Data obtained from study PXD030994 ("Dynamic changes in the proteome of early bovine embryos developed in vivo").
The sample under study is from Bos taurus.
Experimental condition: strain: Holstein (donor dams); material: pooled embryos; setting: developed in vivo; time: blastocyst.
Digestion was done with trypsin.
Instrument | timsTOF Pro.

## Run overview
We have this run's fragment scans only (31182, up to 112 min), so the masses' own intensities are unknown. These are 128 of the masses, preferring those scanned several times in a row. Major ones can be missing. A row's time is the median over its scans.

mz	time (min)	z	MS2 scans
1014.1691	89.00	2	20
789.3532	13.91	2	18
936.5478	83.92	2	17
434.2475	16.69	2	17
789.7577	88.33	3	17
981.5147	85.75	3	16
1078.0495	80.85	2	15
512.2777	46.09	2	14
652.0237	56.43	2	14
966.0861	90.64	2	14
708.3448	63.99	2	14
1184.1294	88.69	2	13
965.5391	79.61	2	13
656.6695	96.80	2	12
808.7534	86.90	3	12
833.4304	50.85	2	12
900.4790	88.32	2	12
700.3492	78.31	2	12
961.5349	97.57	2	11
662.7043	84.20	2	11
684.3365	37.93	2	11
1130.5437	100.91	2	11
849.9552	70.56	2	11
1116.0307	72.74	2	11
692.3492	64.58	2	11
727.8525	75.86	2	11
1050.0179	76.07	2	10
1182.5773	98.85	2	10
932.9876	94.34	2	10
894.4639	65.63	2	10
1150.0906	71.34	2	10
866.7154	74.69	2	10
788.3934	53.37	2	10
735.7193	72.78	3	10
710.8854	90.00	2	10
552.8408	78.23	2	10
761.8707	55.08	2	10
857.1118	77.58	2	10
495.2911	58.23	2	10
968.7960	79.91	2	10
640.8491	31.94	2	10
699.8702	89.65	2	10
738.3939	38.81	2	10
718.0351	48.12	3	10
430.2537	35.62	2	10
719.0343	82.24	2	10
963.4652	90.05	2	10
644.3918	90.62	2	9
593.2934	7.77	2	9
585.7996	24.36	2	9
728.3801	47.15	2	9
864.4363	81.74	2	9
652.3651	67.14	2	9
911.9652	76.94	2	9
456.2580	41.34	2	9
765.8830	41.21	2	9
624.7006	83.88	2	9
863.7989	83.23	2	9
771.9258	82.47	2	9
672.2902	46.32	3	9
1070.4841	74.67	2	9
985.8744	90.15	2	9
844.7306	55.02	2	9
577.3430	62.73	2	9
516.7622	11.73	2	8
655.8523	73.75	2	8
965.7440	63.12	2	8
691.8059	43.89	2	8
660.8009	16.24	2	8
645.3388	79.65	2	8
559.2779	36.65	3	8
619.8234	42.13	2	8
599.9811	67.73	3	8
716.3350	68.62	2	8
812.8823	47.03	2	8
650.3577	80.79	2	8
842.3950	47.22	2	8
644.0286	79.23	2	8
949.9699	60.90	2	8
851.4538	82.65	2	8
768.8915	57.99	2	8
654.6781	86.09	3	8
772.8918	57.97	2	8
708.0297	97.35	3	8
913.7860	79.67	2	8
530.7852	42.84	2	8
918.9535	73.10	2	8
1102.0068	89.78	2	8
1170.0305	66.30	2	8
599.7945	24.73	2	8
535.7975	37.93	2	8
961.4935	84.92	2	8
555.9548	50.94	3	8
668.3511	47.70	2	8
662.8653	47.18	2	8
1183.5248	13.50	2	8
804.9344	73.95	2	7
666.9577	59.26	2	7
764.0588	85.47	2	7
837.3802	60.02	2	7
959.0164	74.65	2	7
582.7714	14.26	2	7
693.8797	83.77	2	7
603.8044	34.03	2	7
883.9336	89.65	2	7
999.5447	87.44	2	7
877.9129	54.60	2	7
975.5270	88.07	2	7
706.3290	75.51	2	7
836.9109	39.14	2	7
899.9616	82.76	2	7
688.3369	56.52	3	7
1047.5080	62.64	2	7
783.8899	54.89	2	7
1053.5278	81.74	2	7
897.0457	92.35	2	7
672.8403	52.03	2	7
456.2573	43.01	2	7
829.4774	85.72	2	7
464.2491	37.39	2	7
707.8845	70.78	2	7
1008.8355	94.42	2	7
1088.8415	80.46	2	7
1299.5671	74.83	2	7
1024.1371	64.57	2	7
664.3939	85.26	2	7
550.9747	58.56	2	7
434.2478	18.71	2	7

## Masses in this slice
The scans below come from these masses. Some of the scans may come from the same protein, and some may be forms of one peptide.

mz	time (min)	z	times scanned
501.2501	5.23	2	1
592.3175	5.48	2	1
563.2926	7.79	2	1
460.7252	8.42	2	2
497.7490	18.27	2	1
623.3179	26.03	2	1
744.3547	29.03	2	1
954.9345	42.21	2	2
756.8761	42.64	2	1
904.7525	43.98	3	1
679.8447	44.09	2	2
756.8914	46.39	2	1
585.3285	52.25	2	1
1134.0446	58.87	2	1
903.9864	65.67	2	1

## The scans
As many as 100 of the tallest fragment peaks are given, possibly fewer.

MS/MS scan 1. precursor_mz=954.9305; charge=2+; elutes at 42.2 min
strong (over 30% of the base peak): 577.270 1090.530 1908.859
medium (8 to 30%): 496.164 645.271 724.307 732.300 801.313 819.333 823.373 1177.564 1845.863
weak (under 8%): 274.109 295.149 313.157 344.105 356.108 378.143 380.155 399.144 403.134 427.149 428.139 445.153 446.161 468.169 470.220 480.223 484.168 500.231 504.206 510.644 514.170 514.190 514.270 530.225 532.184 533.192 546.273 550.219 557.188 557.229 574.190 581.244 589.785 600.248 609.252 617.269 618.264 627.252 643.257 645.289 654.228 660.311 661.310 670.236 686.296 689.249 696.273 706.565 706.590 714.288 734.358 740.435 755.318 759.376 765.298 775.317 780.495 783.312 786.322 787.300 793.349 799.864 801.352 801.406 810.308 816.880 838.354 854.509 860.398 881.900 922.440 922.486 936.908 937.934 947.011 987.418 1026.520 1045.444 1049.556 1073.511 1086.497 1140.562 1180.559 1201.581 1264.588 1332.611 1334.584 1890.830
Peak assignments:
- 480.223: y4
- 577.270: y5 +P
- 724.307: y6 +M(ox)
- 823.373: y7 +V
- 922.440: y8 +V
- 1090.530: y10 +PA
- 1177.564: y11 +S
- 1264.588: y12 +S
- 445.153: b4
- 532.184: b5 +S
- 645.271: b6 +L
- 732.300: b7 +S
- 819.333: b8 +S
- 987.418: b10 +PA
- 1086.497: b11 +V
- 660.311: y6-CH4SO
- 1073.511: y10-NH3
- 759.376: y15-H2O^2
- 816.880: y16-H2O^2
- 881.900: y17-NH3^2
- 356.108: b3-H2O
- 427.149: b4-H2O
- 514.170: b5-H2O
- 627.252: b6-H2O
- 714.288: b7-H2O
- 801.313: b8-H2O
- 617.269: a6
- 1908.859: p
- 514.270: int. PAVVM(ox)
Leading candidate: EEDASLSSPAVVM(ox)PTM(ox)GR (prob. 99%)

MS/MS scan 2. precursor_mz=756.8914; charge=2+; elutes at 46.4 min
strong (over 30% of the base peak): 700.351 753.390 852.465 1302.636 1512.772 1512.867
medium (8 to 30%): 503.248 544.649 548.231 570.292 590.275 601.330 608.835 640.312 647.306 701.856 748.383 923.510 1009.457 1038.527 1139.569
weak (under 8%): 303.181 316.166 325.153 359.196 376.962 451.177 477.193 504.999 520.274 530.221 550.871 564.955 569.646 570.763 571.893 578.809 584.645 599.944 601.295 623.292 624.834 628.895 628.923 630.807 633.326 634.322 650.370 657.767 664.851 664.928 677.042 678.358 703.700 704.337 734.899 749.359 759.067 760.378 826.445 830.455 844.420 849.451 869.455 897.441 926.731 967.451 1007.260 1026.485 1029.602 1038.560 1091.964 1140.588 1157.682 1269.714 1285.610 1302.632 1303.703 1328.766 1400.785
Peak assignments:
- 303.181: y2 +QR
- 503.248: y4 +EA
- 640.312: y5 +H
- 753.390: y6 +L
- 852.465: y7 +V
- 923.510: y8 +A
- 1038.527: y9 +D
- 1302.636: y11 +YT
- 700.351: y12^2 +P
- 590.275: b5
- 760.378: b7 +AV
- 1139.569: b10 +LHE
- 570.292: b10^2
- 623.292: y5-NH3
- 1285.610: y11-NH3
- 748.383: p-NH3^2
- 1512.772: p
- 451.177: int. YTDA
- 477.193: int. PYTD
- 548.231: int. PYTDA
Leading candidate: LPYTDAVLHEAQR (prob. 99%)

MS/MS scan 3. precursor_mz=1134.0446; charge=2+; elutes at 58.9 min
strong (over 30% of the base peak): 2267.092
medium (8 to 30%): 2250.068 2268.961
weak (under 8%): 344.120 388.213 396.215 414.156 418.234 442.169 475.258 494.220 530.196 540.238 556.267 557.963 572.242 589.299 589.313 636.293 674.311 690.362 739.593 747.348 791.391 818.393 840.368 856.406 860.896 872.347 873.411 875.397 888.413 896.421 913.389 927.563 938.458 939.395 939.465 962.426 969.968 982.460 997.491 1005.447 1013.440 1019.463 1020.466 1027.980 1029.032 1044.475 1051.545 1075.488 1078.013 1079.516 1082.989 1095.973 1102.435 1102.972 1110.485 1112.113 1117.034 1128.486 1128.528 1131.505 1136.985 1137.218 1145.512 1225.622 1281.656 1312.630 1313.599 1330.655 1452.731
Peak assignments:
- 418.234: y4
- 475.258: y5 +G
- 589.299: y6 +N
- 791.391: y8 +TT
- 938.458: y9 +F
- 1051.545: y10 +I
- 856.406: y17^2
- 1027.980: y20^2 +NDN
- 556.267: b5
- 873.411: b8 +PYG
- 1044.475: b10 +NG
- 1145.512: b11 +T
- 962.426: y19-NH3^2
- 1019.463: y20-NH3^2
- 636.293: b6-NH3
- 1128.486: b11-NH3
- 2267.092: p
Leading candidate: IVNDNPYGNGTAIFTTNGATAR (prob. 99%)

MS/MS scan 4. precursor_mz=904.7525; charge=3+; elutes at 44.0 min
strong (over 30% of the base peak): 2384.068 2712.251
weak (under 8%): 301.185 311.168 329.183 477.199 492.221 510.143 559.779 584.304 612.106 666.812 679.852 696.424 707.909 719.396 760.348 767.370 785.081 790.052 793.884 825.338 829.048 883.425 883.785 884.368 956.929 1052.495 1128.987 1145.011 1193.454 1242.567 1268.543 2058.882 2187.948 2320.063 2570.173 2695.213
Peak assignments:
- 492.221: y4
- 2058.882: y17
- 2187.948: y18 +E
- 2384.068: y20 +PV
- 2570.173: y22 +SV
- 329.183: b4
- 666.812: b12^2
- 760.348: y7-CH4SO
- 2320.063: y20-CH4SO
- 311.168: b4-H2O
- 301.185: a4
- 883.425: p-CH4SO^3
- 2712.251: p
Leading candidate: AASVPVEFQEHHLSEVQNM(ox)ASEEK (prob. 90%)

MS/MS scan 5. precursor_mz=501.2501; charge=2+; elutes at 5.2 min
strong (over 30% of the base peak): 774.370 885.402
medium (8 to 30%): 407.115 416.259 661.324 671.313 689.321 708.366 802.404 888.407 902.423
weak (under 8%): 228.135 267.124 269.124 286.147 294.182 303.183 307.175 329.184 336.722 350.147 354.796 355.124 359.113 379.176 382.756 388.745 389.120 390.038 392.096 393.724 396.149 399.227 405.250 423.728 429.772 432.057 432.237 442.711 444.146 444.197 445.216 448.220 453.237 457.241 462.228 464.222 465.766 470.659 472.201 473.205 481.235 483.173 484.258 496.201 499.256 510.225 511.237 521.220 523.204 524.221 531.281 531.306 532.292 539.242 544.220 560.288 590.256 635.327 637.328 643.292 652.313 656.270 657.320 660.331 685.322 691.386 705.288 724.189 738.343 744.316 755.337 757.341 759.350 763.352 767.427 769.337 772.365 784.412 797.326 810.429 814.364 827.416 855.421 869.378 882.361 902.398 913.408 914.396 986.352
Peak assignments:
- 303.183: y2 +QR
- 416.259: y3 +I
- 531.281: y4 +D
- 660.331: y5 +E
- 774.370: y6 +N
- 902.423: y7 +Q
- 228.135: b2 +VQ
- 286.147: y2-NH3
- 399.227: y3-NH3
- 643.292: y5-NH3
- 757.341: y6-NH3
- 379.176: y6-NH3^2
- 885.402: y7-NH3
- 442.711: y7-H2O^2
- 472.201: int. NEDI
Leading candidate: VQNEDIQR (prob. 99%)

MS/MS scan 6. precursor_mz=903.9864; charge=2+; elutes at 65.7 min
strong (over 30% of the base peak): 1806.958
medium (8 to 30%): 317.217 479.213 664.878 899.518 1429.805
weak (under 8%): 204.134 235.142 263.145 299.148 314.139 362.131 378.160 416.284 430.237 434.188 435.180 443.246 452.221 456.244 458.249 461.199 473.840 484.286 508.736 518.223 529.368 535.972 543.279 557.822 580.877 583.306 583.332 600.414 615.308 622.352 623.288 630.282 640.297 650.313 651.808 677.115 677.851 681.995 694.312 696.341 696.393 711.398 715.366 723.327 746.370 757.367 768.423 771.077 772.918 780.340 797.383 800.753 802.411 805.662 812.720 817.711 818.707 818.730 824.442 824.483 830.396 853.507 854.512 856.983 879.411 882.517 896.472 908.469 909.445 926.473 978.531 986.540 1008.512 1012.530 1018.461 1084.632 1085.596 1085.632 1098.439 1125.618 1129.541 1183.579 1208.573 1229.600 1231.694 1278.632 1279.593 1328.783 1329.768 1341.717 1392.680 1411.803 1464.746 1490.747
Peak assignments:
- 204.134: y2 +GK
- 317.217: y3 +L
- 416.284: y4 +V
- 529.368: y5 +L
- 600.414: y6 +A
- 899.518: y9 +PSD
- 1084.632: y11 +GK
- 1231.694: y12 +F
- 664.878: y13^2 +P
- 1429.805: y14 +T
- 772.918: y15^2 +D
- 378.160: b3 +YVD
- 479.213: b4 +T
- 723.327: b6 +PF
- 696.341: b13^2
- 1490.747: b14 +V
- 802.411: b15^2 +L
- 1411.803: y14-H2O
- 461.199: b4-H2O
- 235.142: a2
- 1806.958: p
- 583.306: int. PSDALV
Leading candidate: YVDTPFGKPSDALVLGK (prob. 99%)

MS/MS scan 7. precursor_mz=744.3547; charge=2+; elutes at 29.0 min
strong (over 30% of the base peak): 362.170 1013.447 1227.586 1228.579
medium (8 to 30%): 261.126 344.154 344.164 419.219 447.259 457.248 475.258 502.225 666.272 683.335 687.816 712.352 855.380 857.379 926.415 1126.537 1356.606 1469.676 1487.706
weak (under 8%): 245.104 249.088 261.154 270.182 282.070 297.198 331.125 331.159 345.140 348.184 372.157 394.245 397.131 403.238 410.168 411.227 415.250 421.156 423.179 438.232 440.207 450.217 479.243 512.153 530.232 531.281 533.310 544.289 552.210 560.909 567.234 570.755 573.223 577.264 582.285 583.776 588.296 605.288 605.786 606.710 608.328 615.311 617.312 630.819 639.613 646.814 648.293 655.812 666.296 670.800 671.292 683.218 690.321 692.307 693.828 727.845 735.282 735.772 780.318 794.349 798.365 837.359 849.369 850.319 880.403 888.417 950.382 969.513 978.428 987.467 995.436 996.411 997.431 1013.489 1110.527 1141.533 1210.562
Peak assignments:
- 261.154: y2 +NK
- 348.184: y3 +S
- 419.219: y4 +A
- 582.285: y5 +Y
- 683.335: y6 +T
- 798.365: y7 +D
- 855.380: y8 +G
- 926.415: y9 +A
- 1013.447: y10 +S
- 1126.537: y11 +I
- 1227.586: y12 +T
- 687.816: y13^2 +M(ox)
- 261.126: b2 +IM(ox)
- 362.170: b3 +T
- 475.258: b4 +I
- 331.159: y3-NH3
- 666.296: y6-NH3
- 837.359: y8-H2O
- 995.436: y10-H2O
- 996.411: y10-NH3
- 1210.562: y12-NH3
- 605.288: y12-H2O^2
- 605.786: y12-NH3^2
- 1356.606: y13-H2O
- 655.812: y13-CH4SO^2
- 344.164: b3-H2O
- 457.248: b4-H2O
- 544.289: b5-H2O
- 615.311: b6-H2O
- 888.417: b9-H2O
- 447.259: a4
- 712.352: p-CH4SO^2
- 1487.706: p
- 249.088: int. M(ox)T
- 331.125: int. SAGD
- 345.140: int. AGDT
- 1228.579: y12+i
Leading candidate: IM(ox)TISAGDTYASNK (prob. 99%)

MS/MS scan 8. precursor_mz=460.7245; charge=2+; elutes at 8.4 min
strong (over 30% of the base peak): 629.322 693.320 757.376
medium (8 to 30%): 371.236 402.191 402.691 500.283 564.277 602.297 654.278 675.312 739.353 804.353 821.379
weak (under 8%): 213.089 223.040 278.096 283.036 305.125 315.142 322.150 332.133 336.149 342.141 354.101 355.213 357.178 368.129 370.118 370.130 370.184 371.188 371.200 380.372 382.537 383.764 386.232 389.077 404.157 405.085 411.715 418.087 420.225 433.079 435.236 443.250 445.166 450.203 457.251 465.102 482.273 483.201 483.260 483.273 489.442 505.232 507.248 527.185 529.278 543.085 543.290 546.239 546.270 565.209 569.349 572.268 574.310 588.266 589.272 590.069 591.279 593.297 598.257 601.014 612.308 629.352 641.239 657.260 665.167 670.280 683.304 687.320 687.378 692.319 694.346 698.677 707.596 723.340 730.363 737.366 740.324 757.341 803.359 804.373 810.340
Peak assignments:
- 322.150: y2 +M(ox)R
- 435.236: y3 +L
- 564.277: y4 +E
- 693.320: y5 +E
- 821.379: y6 +Q
- 357.178: b3 +VQE
- 305.125: y2-NH3
- 371.236: y3-CH4SO
- 500.283: y4-CH4SO
- 546.270: y4-H2O
- 629.322: y5-CH4SO
- 675.312: y5-H2O
- 757.376: y6-CH4SO
- 804.353: y6-NH3
- 402.191: y6-H2O^2
Leading candidate: VQEELM(ox)R (prob. 99%)

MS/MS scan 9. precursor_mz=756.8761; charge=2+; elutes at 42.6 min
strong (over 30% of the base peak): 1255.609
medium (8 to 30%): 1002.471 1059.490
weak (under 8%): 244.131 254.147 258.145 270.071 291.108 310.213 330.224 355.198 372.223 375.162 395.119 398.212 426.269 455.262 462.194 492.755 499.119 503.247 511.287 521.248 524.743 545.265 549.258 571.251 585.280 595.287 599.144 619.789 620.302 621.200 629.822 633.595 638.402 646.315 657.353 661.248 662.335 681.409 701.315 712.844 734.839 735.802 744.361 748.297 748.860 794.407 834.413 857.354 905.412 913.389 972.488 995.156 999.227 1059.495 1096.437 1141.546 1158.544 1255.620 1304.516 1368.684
Peak assignments:
- 662.335: y6
- 905.412: y8 +EN
- 1002.471: y9 +P
- 1059.495: y10 +G
- 1255.620: y12 +PV
- 1368.684: y13 +L
- 258.145: b3 +SGL
- 355.198: b4 +P
- 511.287: b6 +VG
- 521.248: y10-H2O^2
- 1141.546: y11-NH3
- 619.789: y12-NH3^2
- 310.213: int. LPV
Leading candidate: SGLPVGPENGEELSK (prob. 99%)

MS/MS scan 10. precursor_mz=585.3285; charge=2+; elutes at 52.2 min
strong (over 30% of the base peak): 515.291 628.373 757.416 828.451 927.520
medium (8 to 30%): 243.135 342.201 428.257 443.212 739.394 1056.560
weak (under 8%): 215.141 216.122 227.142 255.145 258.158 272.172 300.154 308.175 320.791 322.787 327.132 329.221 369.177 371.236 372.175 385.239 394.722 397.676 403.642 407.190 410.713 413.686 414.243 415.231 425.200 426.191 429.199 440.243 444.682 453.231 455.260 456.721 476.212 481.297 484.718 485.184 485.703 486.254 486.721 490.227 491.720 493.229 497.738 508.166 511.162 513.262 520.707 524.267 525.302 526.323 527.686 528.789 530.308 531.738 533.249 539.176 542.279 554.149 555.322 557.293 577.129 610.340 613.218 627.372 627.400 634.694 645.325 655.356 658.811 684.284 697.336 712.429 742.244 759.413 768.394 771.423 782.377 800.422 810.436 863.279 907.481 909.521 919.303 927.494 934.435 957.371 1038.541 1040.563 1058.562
Peak assignments:
- 272.172: y2 +PR
- 371.236: y3 +V
- 428.257: y4 +G
- 515.291: y5 +S
- 628.373: y6 +L
- 757.416: y7 +E
- 828.451: y8 +A
- 927.520: y9 +V
- 1056.560: y10 +E
- 528.789: y10^2
- 243.135: b2 +LE
- 342.201: b3 +V
- 542.279: b5 +AE
- 655.356: b6 +L
- 255.145: y2-NH3
- 810.436: y8-H2O
- 909.521: y9-H2O
- 455.260: y9-H2O^2
- 1038.541: y10-H2O
- 524.267: b5-H2O
- 215.141: a2
- 300.154: int. EVA
- 429.199: int. EVAE
Leading candidate: LEVAELSGVPR (prob. 99%)

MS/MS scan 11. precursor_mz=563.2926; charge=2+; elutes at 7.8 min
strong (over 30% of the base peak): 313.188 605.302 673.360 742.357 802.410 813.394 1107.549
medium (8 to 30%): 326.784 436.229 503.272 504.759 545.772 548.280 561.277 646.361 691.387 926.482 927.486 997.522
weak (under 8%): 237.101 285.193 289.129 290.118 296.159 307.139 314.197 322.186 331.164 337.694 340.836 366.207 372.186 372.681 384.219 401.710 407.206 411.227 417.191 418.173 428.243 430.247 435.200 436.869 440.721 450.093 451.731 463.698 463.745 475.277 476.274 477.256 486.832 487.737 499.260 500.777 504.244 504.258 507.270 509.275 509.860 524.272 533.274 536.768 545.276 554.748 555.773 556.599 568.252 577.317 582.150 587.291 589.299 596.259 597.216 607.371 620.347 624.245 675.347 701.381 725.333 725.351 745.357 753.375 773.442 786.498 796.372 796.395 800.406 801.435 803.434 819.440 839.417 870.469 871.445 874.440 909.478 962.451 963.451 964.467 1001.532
Peak assignments:
- 307.139: y2 +C(cam)K
- 435.200: y3 +Q
- 548.280: y4 +L
- 605.302: y5 +G
- 742.357: y6 +H
- 813.394: y7 +A
- 407.206: y7^2
- 926.482: y8 +L
- 463.745: y8^2
- 997.522: y9 +A
- 499.260: y9^2
- 313.188: b3 +QAL
- 384.219: b4 +A
- 691.387: b7 +HGL
- 819.440: b8 +Q
- 289.129: y2-H2O
- 290.118: y2-NH3
- 417.191: y3-H2O
- 418.173: y3-NH3
- 725.333: y6-NH3
- 796.372: y7-NH3
- 296.159: b3-NH3
- 366.207: b4-H2O
- 503.272: b5-H2O
- 504.258: b5-NH3
- 561.277: b6-NH3
- 673.360: b7-H2O
- 801.435: b8-H2O
- 802.410: b8-NH3
- 401.710: b8-NH3^2
- 962.451: b9-NH3
- 285.193: a3
- 322.186: int. LAH
- 436.229: int. HGLQ
- 927.486: y8+i
Leading candidate: QALAHGLQC(cam)K (prob. 99%)

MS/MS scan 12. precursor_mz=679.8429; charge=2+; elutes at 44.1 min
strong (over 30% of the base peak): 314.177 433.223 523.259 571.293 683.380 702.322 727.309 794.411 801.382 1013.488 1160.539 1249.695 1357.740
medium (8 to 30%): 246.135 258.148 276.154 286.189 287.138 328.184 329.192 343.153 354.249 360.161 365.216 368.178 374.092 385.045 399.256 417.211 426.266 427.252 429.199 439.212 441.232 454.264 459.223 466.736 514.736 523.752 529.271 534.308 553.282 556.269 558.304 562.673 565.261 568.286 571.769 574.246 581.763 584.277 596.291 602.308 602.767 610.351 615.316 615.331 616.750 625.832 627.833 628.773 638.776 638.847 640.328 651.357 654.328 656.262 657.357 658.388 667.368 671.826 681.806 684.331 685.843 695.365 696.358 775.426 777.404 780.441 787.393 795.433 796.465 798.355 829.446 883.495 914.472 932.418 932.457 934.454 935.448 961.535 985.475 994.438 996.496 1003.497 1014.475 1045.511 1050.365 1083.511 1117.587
Peak assignments:
- 276.154: y2 +KE
- 565.261: y5 +MAS
- 702.322: y6 +H
- 801.382: y7 +V
- 932.418: y8 +M
- 1045.511: y9 +L
- 523.259: y9^2
- 1160.539: y10 +D
- 314.177: b3 +VVD
- 427.252: b4 +L
- 558.304: b5 +M
- 657.357: b6 +V
- 794.411: b7 +H
- 996.496: b9 +MA
- 1083.511: b10 +S
- 258.148: y2-H2O
- 343.153: y6-NH3^2
- 514.736: y9-NH3^2
- 571.769: y10-H2O^2
- 399.256: a4
- 328.184: int. VDL
- 439.212: int. VHMA
- 459.223: int. VDLM
Leading candidate: VVDLMVHMASKE (prob. 99%)

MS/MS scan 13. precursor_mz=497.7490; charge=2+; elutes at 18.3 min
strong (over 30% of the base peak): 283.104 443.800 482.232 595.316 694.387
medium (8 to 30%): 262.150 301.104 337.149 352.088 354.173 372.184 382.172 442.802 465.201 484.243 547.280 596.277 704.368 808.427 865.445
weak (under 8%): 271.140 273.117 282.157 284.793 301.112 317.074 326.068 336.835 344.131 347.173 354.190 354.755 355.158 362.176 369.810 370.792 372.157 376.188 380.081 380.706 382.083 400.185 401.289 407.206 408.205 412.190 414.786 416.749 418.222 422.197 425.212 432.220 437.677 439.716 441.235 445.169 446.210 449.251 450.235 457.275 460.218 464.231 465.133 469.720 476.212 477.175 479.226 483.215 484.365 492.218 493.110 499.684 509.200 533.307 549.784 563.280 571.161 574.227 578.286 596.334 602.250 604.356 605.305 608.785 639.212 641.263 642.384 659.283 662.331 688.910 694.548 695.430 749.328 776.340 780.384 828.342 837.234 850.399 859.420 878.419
Peak assignments:
- 262.150: y2 +SR
- 425.212: y3 +Y
- 482.232: y4 +G
- 595.316: y5 +I
- 694.387: y6 +V
- 808.427: y7 +N
- 865.445: y8 +G
- 301.112: b3 +EGN
- 400.185: b4 +V
- 407.206: y3-H2O
- 465.201: y4-NH3
- 578.286: y5-NH3
- 283.104: b3-H2O
- 382.172: b4-H2O
- 273.117: a3
- 372.184: a4
- 271.140: int. GNV
Leading candidate: EGNVIGYSR (prob. 99%)

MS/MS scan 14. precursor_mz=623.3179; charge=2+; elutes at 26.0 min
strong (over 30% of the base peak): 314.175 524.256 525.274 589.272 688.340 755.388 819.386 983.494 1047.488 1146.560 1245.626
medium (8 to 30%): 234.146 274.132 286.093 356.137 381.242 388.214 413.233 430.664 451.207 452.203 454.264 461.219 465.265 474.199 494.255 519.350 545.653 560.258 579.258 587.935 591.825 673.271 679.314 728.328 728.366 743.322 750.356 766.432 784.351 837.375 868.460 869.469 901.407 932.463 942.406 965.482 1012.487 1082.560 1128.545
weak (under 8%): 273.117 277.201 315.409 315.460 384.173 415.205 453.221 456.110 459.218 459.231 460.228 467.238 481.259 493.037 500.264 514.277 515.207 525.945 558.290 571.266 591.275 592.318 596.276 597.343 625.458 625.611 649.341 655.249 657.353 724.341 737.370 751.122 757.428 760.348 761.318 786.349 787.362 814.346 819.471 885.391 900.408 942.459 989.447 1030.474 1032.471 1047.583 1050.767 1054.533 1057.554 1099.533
Relative to scan 12, this peptide measures about 113.05 Da lighter. Shared peaks include scan 12's b3 and b6. Shifted by that mass: that scan's y6 to 589.272 (y5 here), y7 to 688.340 (y6 here), y8 to 819.386 (y7 here), y9 to 932.463 (y8 here), y10 to 1047.488 (y9 here).
Peak assignments:
- 234.146: y2 +SK
- 589.272: y5 +HM(ox)A
- 688.340: y6 +V
- 819.386: y7 +M
- 932.463: y8 +L
- 1047.488: y9 +D
- 524.256: y9^2
- 1146.560: y10 +V
- 314.175: b3 +VVD
- 558.290: b5 +LM
- 657.353: b6 +V
- 1012.487: b9 +HM(ox)A
- 1099.533: b10 +S
- 388.214: y4-CH4SO
- 525.274: y5-CH4SO
- 571.266: y5-H2O
- 868.460: y8-CH4SO
- 983.494: y9-CH4SO
- 1030.474: y9-NH3
- 1082.560: y10-CH4SO
- 1128.545: y10-H2O
- 1245.626: p
- 356.137: int. HM(ox)A
- 481.259: int. LMVH
- 515.207: int. MVHM(ox)
Leading candidate: VVDLMVHM(ox)ASK (prob. 99%)

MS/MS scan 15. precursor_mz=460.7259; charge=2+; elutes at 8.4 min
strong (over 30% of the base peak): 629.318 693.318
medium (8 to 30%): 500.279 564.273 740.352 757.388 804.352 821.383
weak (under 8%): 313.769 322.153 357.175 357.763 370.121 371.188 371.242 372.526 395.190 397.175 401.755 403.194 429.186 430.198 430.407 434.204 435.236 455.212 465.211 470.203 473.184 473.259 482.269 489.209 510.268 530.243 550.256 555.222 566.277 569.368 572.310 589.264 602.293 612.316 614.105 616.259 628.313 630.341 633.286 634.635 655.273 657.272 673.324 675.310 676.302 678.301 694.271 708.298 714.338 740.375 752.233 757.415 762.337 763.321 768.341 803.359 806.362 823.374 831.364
Same precursor as scan 8 and at about the same time. Shared peaks include scan 8's b3, y2, y3, y4, y5 and y6.
Peak assignments:
- 322.153: y2 +M(ox)R
- 435.236: y3 +L
- 564.273: y4 +E
- 693.318: y5 +E
- 821.383: y6 +Q
- 357.175: b3 +VQE
- 500.279: y4-CH4SO
- 629.318: y5-CH4SO
- 675.310: y5-H2O
- 803.359: y6-H2O
- 804.352: y6-NH3
Leading candidate: VQEELM(ox)R (prob. 99%)

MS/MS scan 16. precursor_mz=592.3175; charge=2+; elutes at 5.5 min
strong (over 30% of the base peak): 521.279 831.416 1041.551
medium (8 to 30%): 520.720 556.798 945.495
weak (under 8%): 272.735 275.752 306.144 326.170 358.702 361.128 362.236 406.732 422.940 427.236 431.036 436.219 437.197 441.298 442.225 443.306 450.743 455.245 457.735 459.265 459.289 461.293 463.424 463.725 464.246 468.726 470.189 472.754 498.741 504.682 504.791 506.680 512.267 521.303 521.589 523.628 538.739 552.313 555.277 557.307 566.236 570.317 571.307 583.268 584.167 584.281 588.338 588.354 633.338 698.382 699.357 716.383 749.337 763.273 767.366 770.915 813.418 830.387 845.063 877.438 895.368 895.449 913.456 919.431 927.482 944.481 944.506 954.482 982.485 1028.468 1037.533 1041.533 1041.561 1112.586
Peak assignments:
- 362.236: y3 +SKK
- 459.289: y4 +P
- 588.338: y5 +E
- 716.383: y6 +Q
- 358.702: y6^2
- 831.416: y7 +D
- 944.506: y8 +I
- 472.754: y8^2
- 1041.561: y9 +P
- 521.279: y9^2
- 1112.586: y10 +A
- 556.798: y10^2
- 1037.533: b10
- 570.317: y5-H2O
- 571.307: y5-NH3
- 698.382: y6-H2O
- 699.357: y6-NH3
- 813.418: y7-H2O
- 927.482: y8-NH3
- 464.246: y8-NH3^2
- 512.267: y9-H2O^2
- 326.170: int. PID
- 442.225: int. EPSK
- 470.189: int. DQEP
- 583.268: int. PIDQE
Leading candidate: AAPIDQEPSKK (prob. 99%)

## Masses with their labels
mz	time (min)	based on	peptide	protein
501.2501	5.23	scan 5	VQNEDIQR	PKP2
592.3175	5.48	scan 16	AAPIDQEPSKK	SARS1
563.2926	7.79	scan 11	QALAHGLQC(cam)K	ACO2
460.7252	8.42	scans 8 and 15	VQEELM(ox)R	CYP2S1
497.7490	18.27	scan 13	EGNVIGYSR	SFXN4
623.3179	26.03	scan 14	VVDLMVHM(ox)ASK	GAPDH
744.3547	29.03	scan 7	IM(ox)TISAGDTYASNK	PKP2
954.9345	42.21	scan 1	EEDASLSSPAVVM(ox)PTM(ox)GR	ALDH6A1
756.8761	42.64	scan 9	SGLPVGPENGEELSK	SRPRA
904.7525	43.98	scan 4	AASVPVEFQEHHLSEVQNM(ox)ASEEK	IDH3B
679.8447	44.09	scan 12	VVDLMVHMASKE	GAPDH
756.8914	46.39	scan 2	LPYTDAVLHEAQR	CYP2S1
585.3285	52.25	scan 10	LEVAELSGVPR	PKP2
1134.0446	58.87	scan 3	IVNDNPYGNGTAIFTTNGATAR	ALDH6A1
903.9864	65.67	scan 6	YVDTPFGKPSDALVLGK	MTAP

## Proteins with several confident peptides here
- Scans 1 and 3: 2 peptides of Methylmalonate-semialdehyde/malonate-semialdehyde dehydrogenase [acylating], mitochondrial (ALDH6A1, Q07536). These scans cover residues 439-460 and 520-537 of its 537 residues.
- Scans 2, 8 and 15: 2 peptides of Cytochrome P450 (CYP2S1, A0AAF6DLT2). These scans cover residues 330-336 and 352-364 of its 497 residues.
- Scans 5, 7 and 10: 3 peptides of Plakophilin-2 (PKP2, A4IF71). These scans cover residues 397-404, 422-432 and 769-782 of its 828 residues.
- Scans 12 and 14: 2 peptides of Glyceraldehyde-3-phosphate dehydrogenase (GAPDH, P10096). These scans cover residues 322-333 of its 333 residues.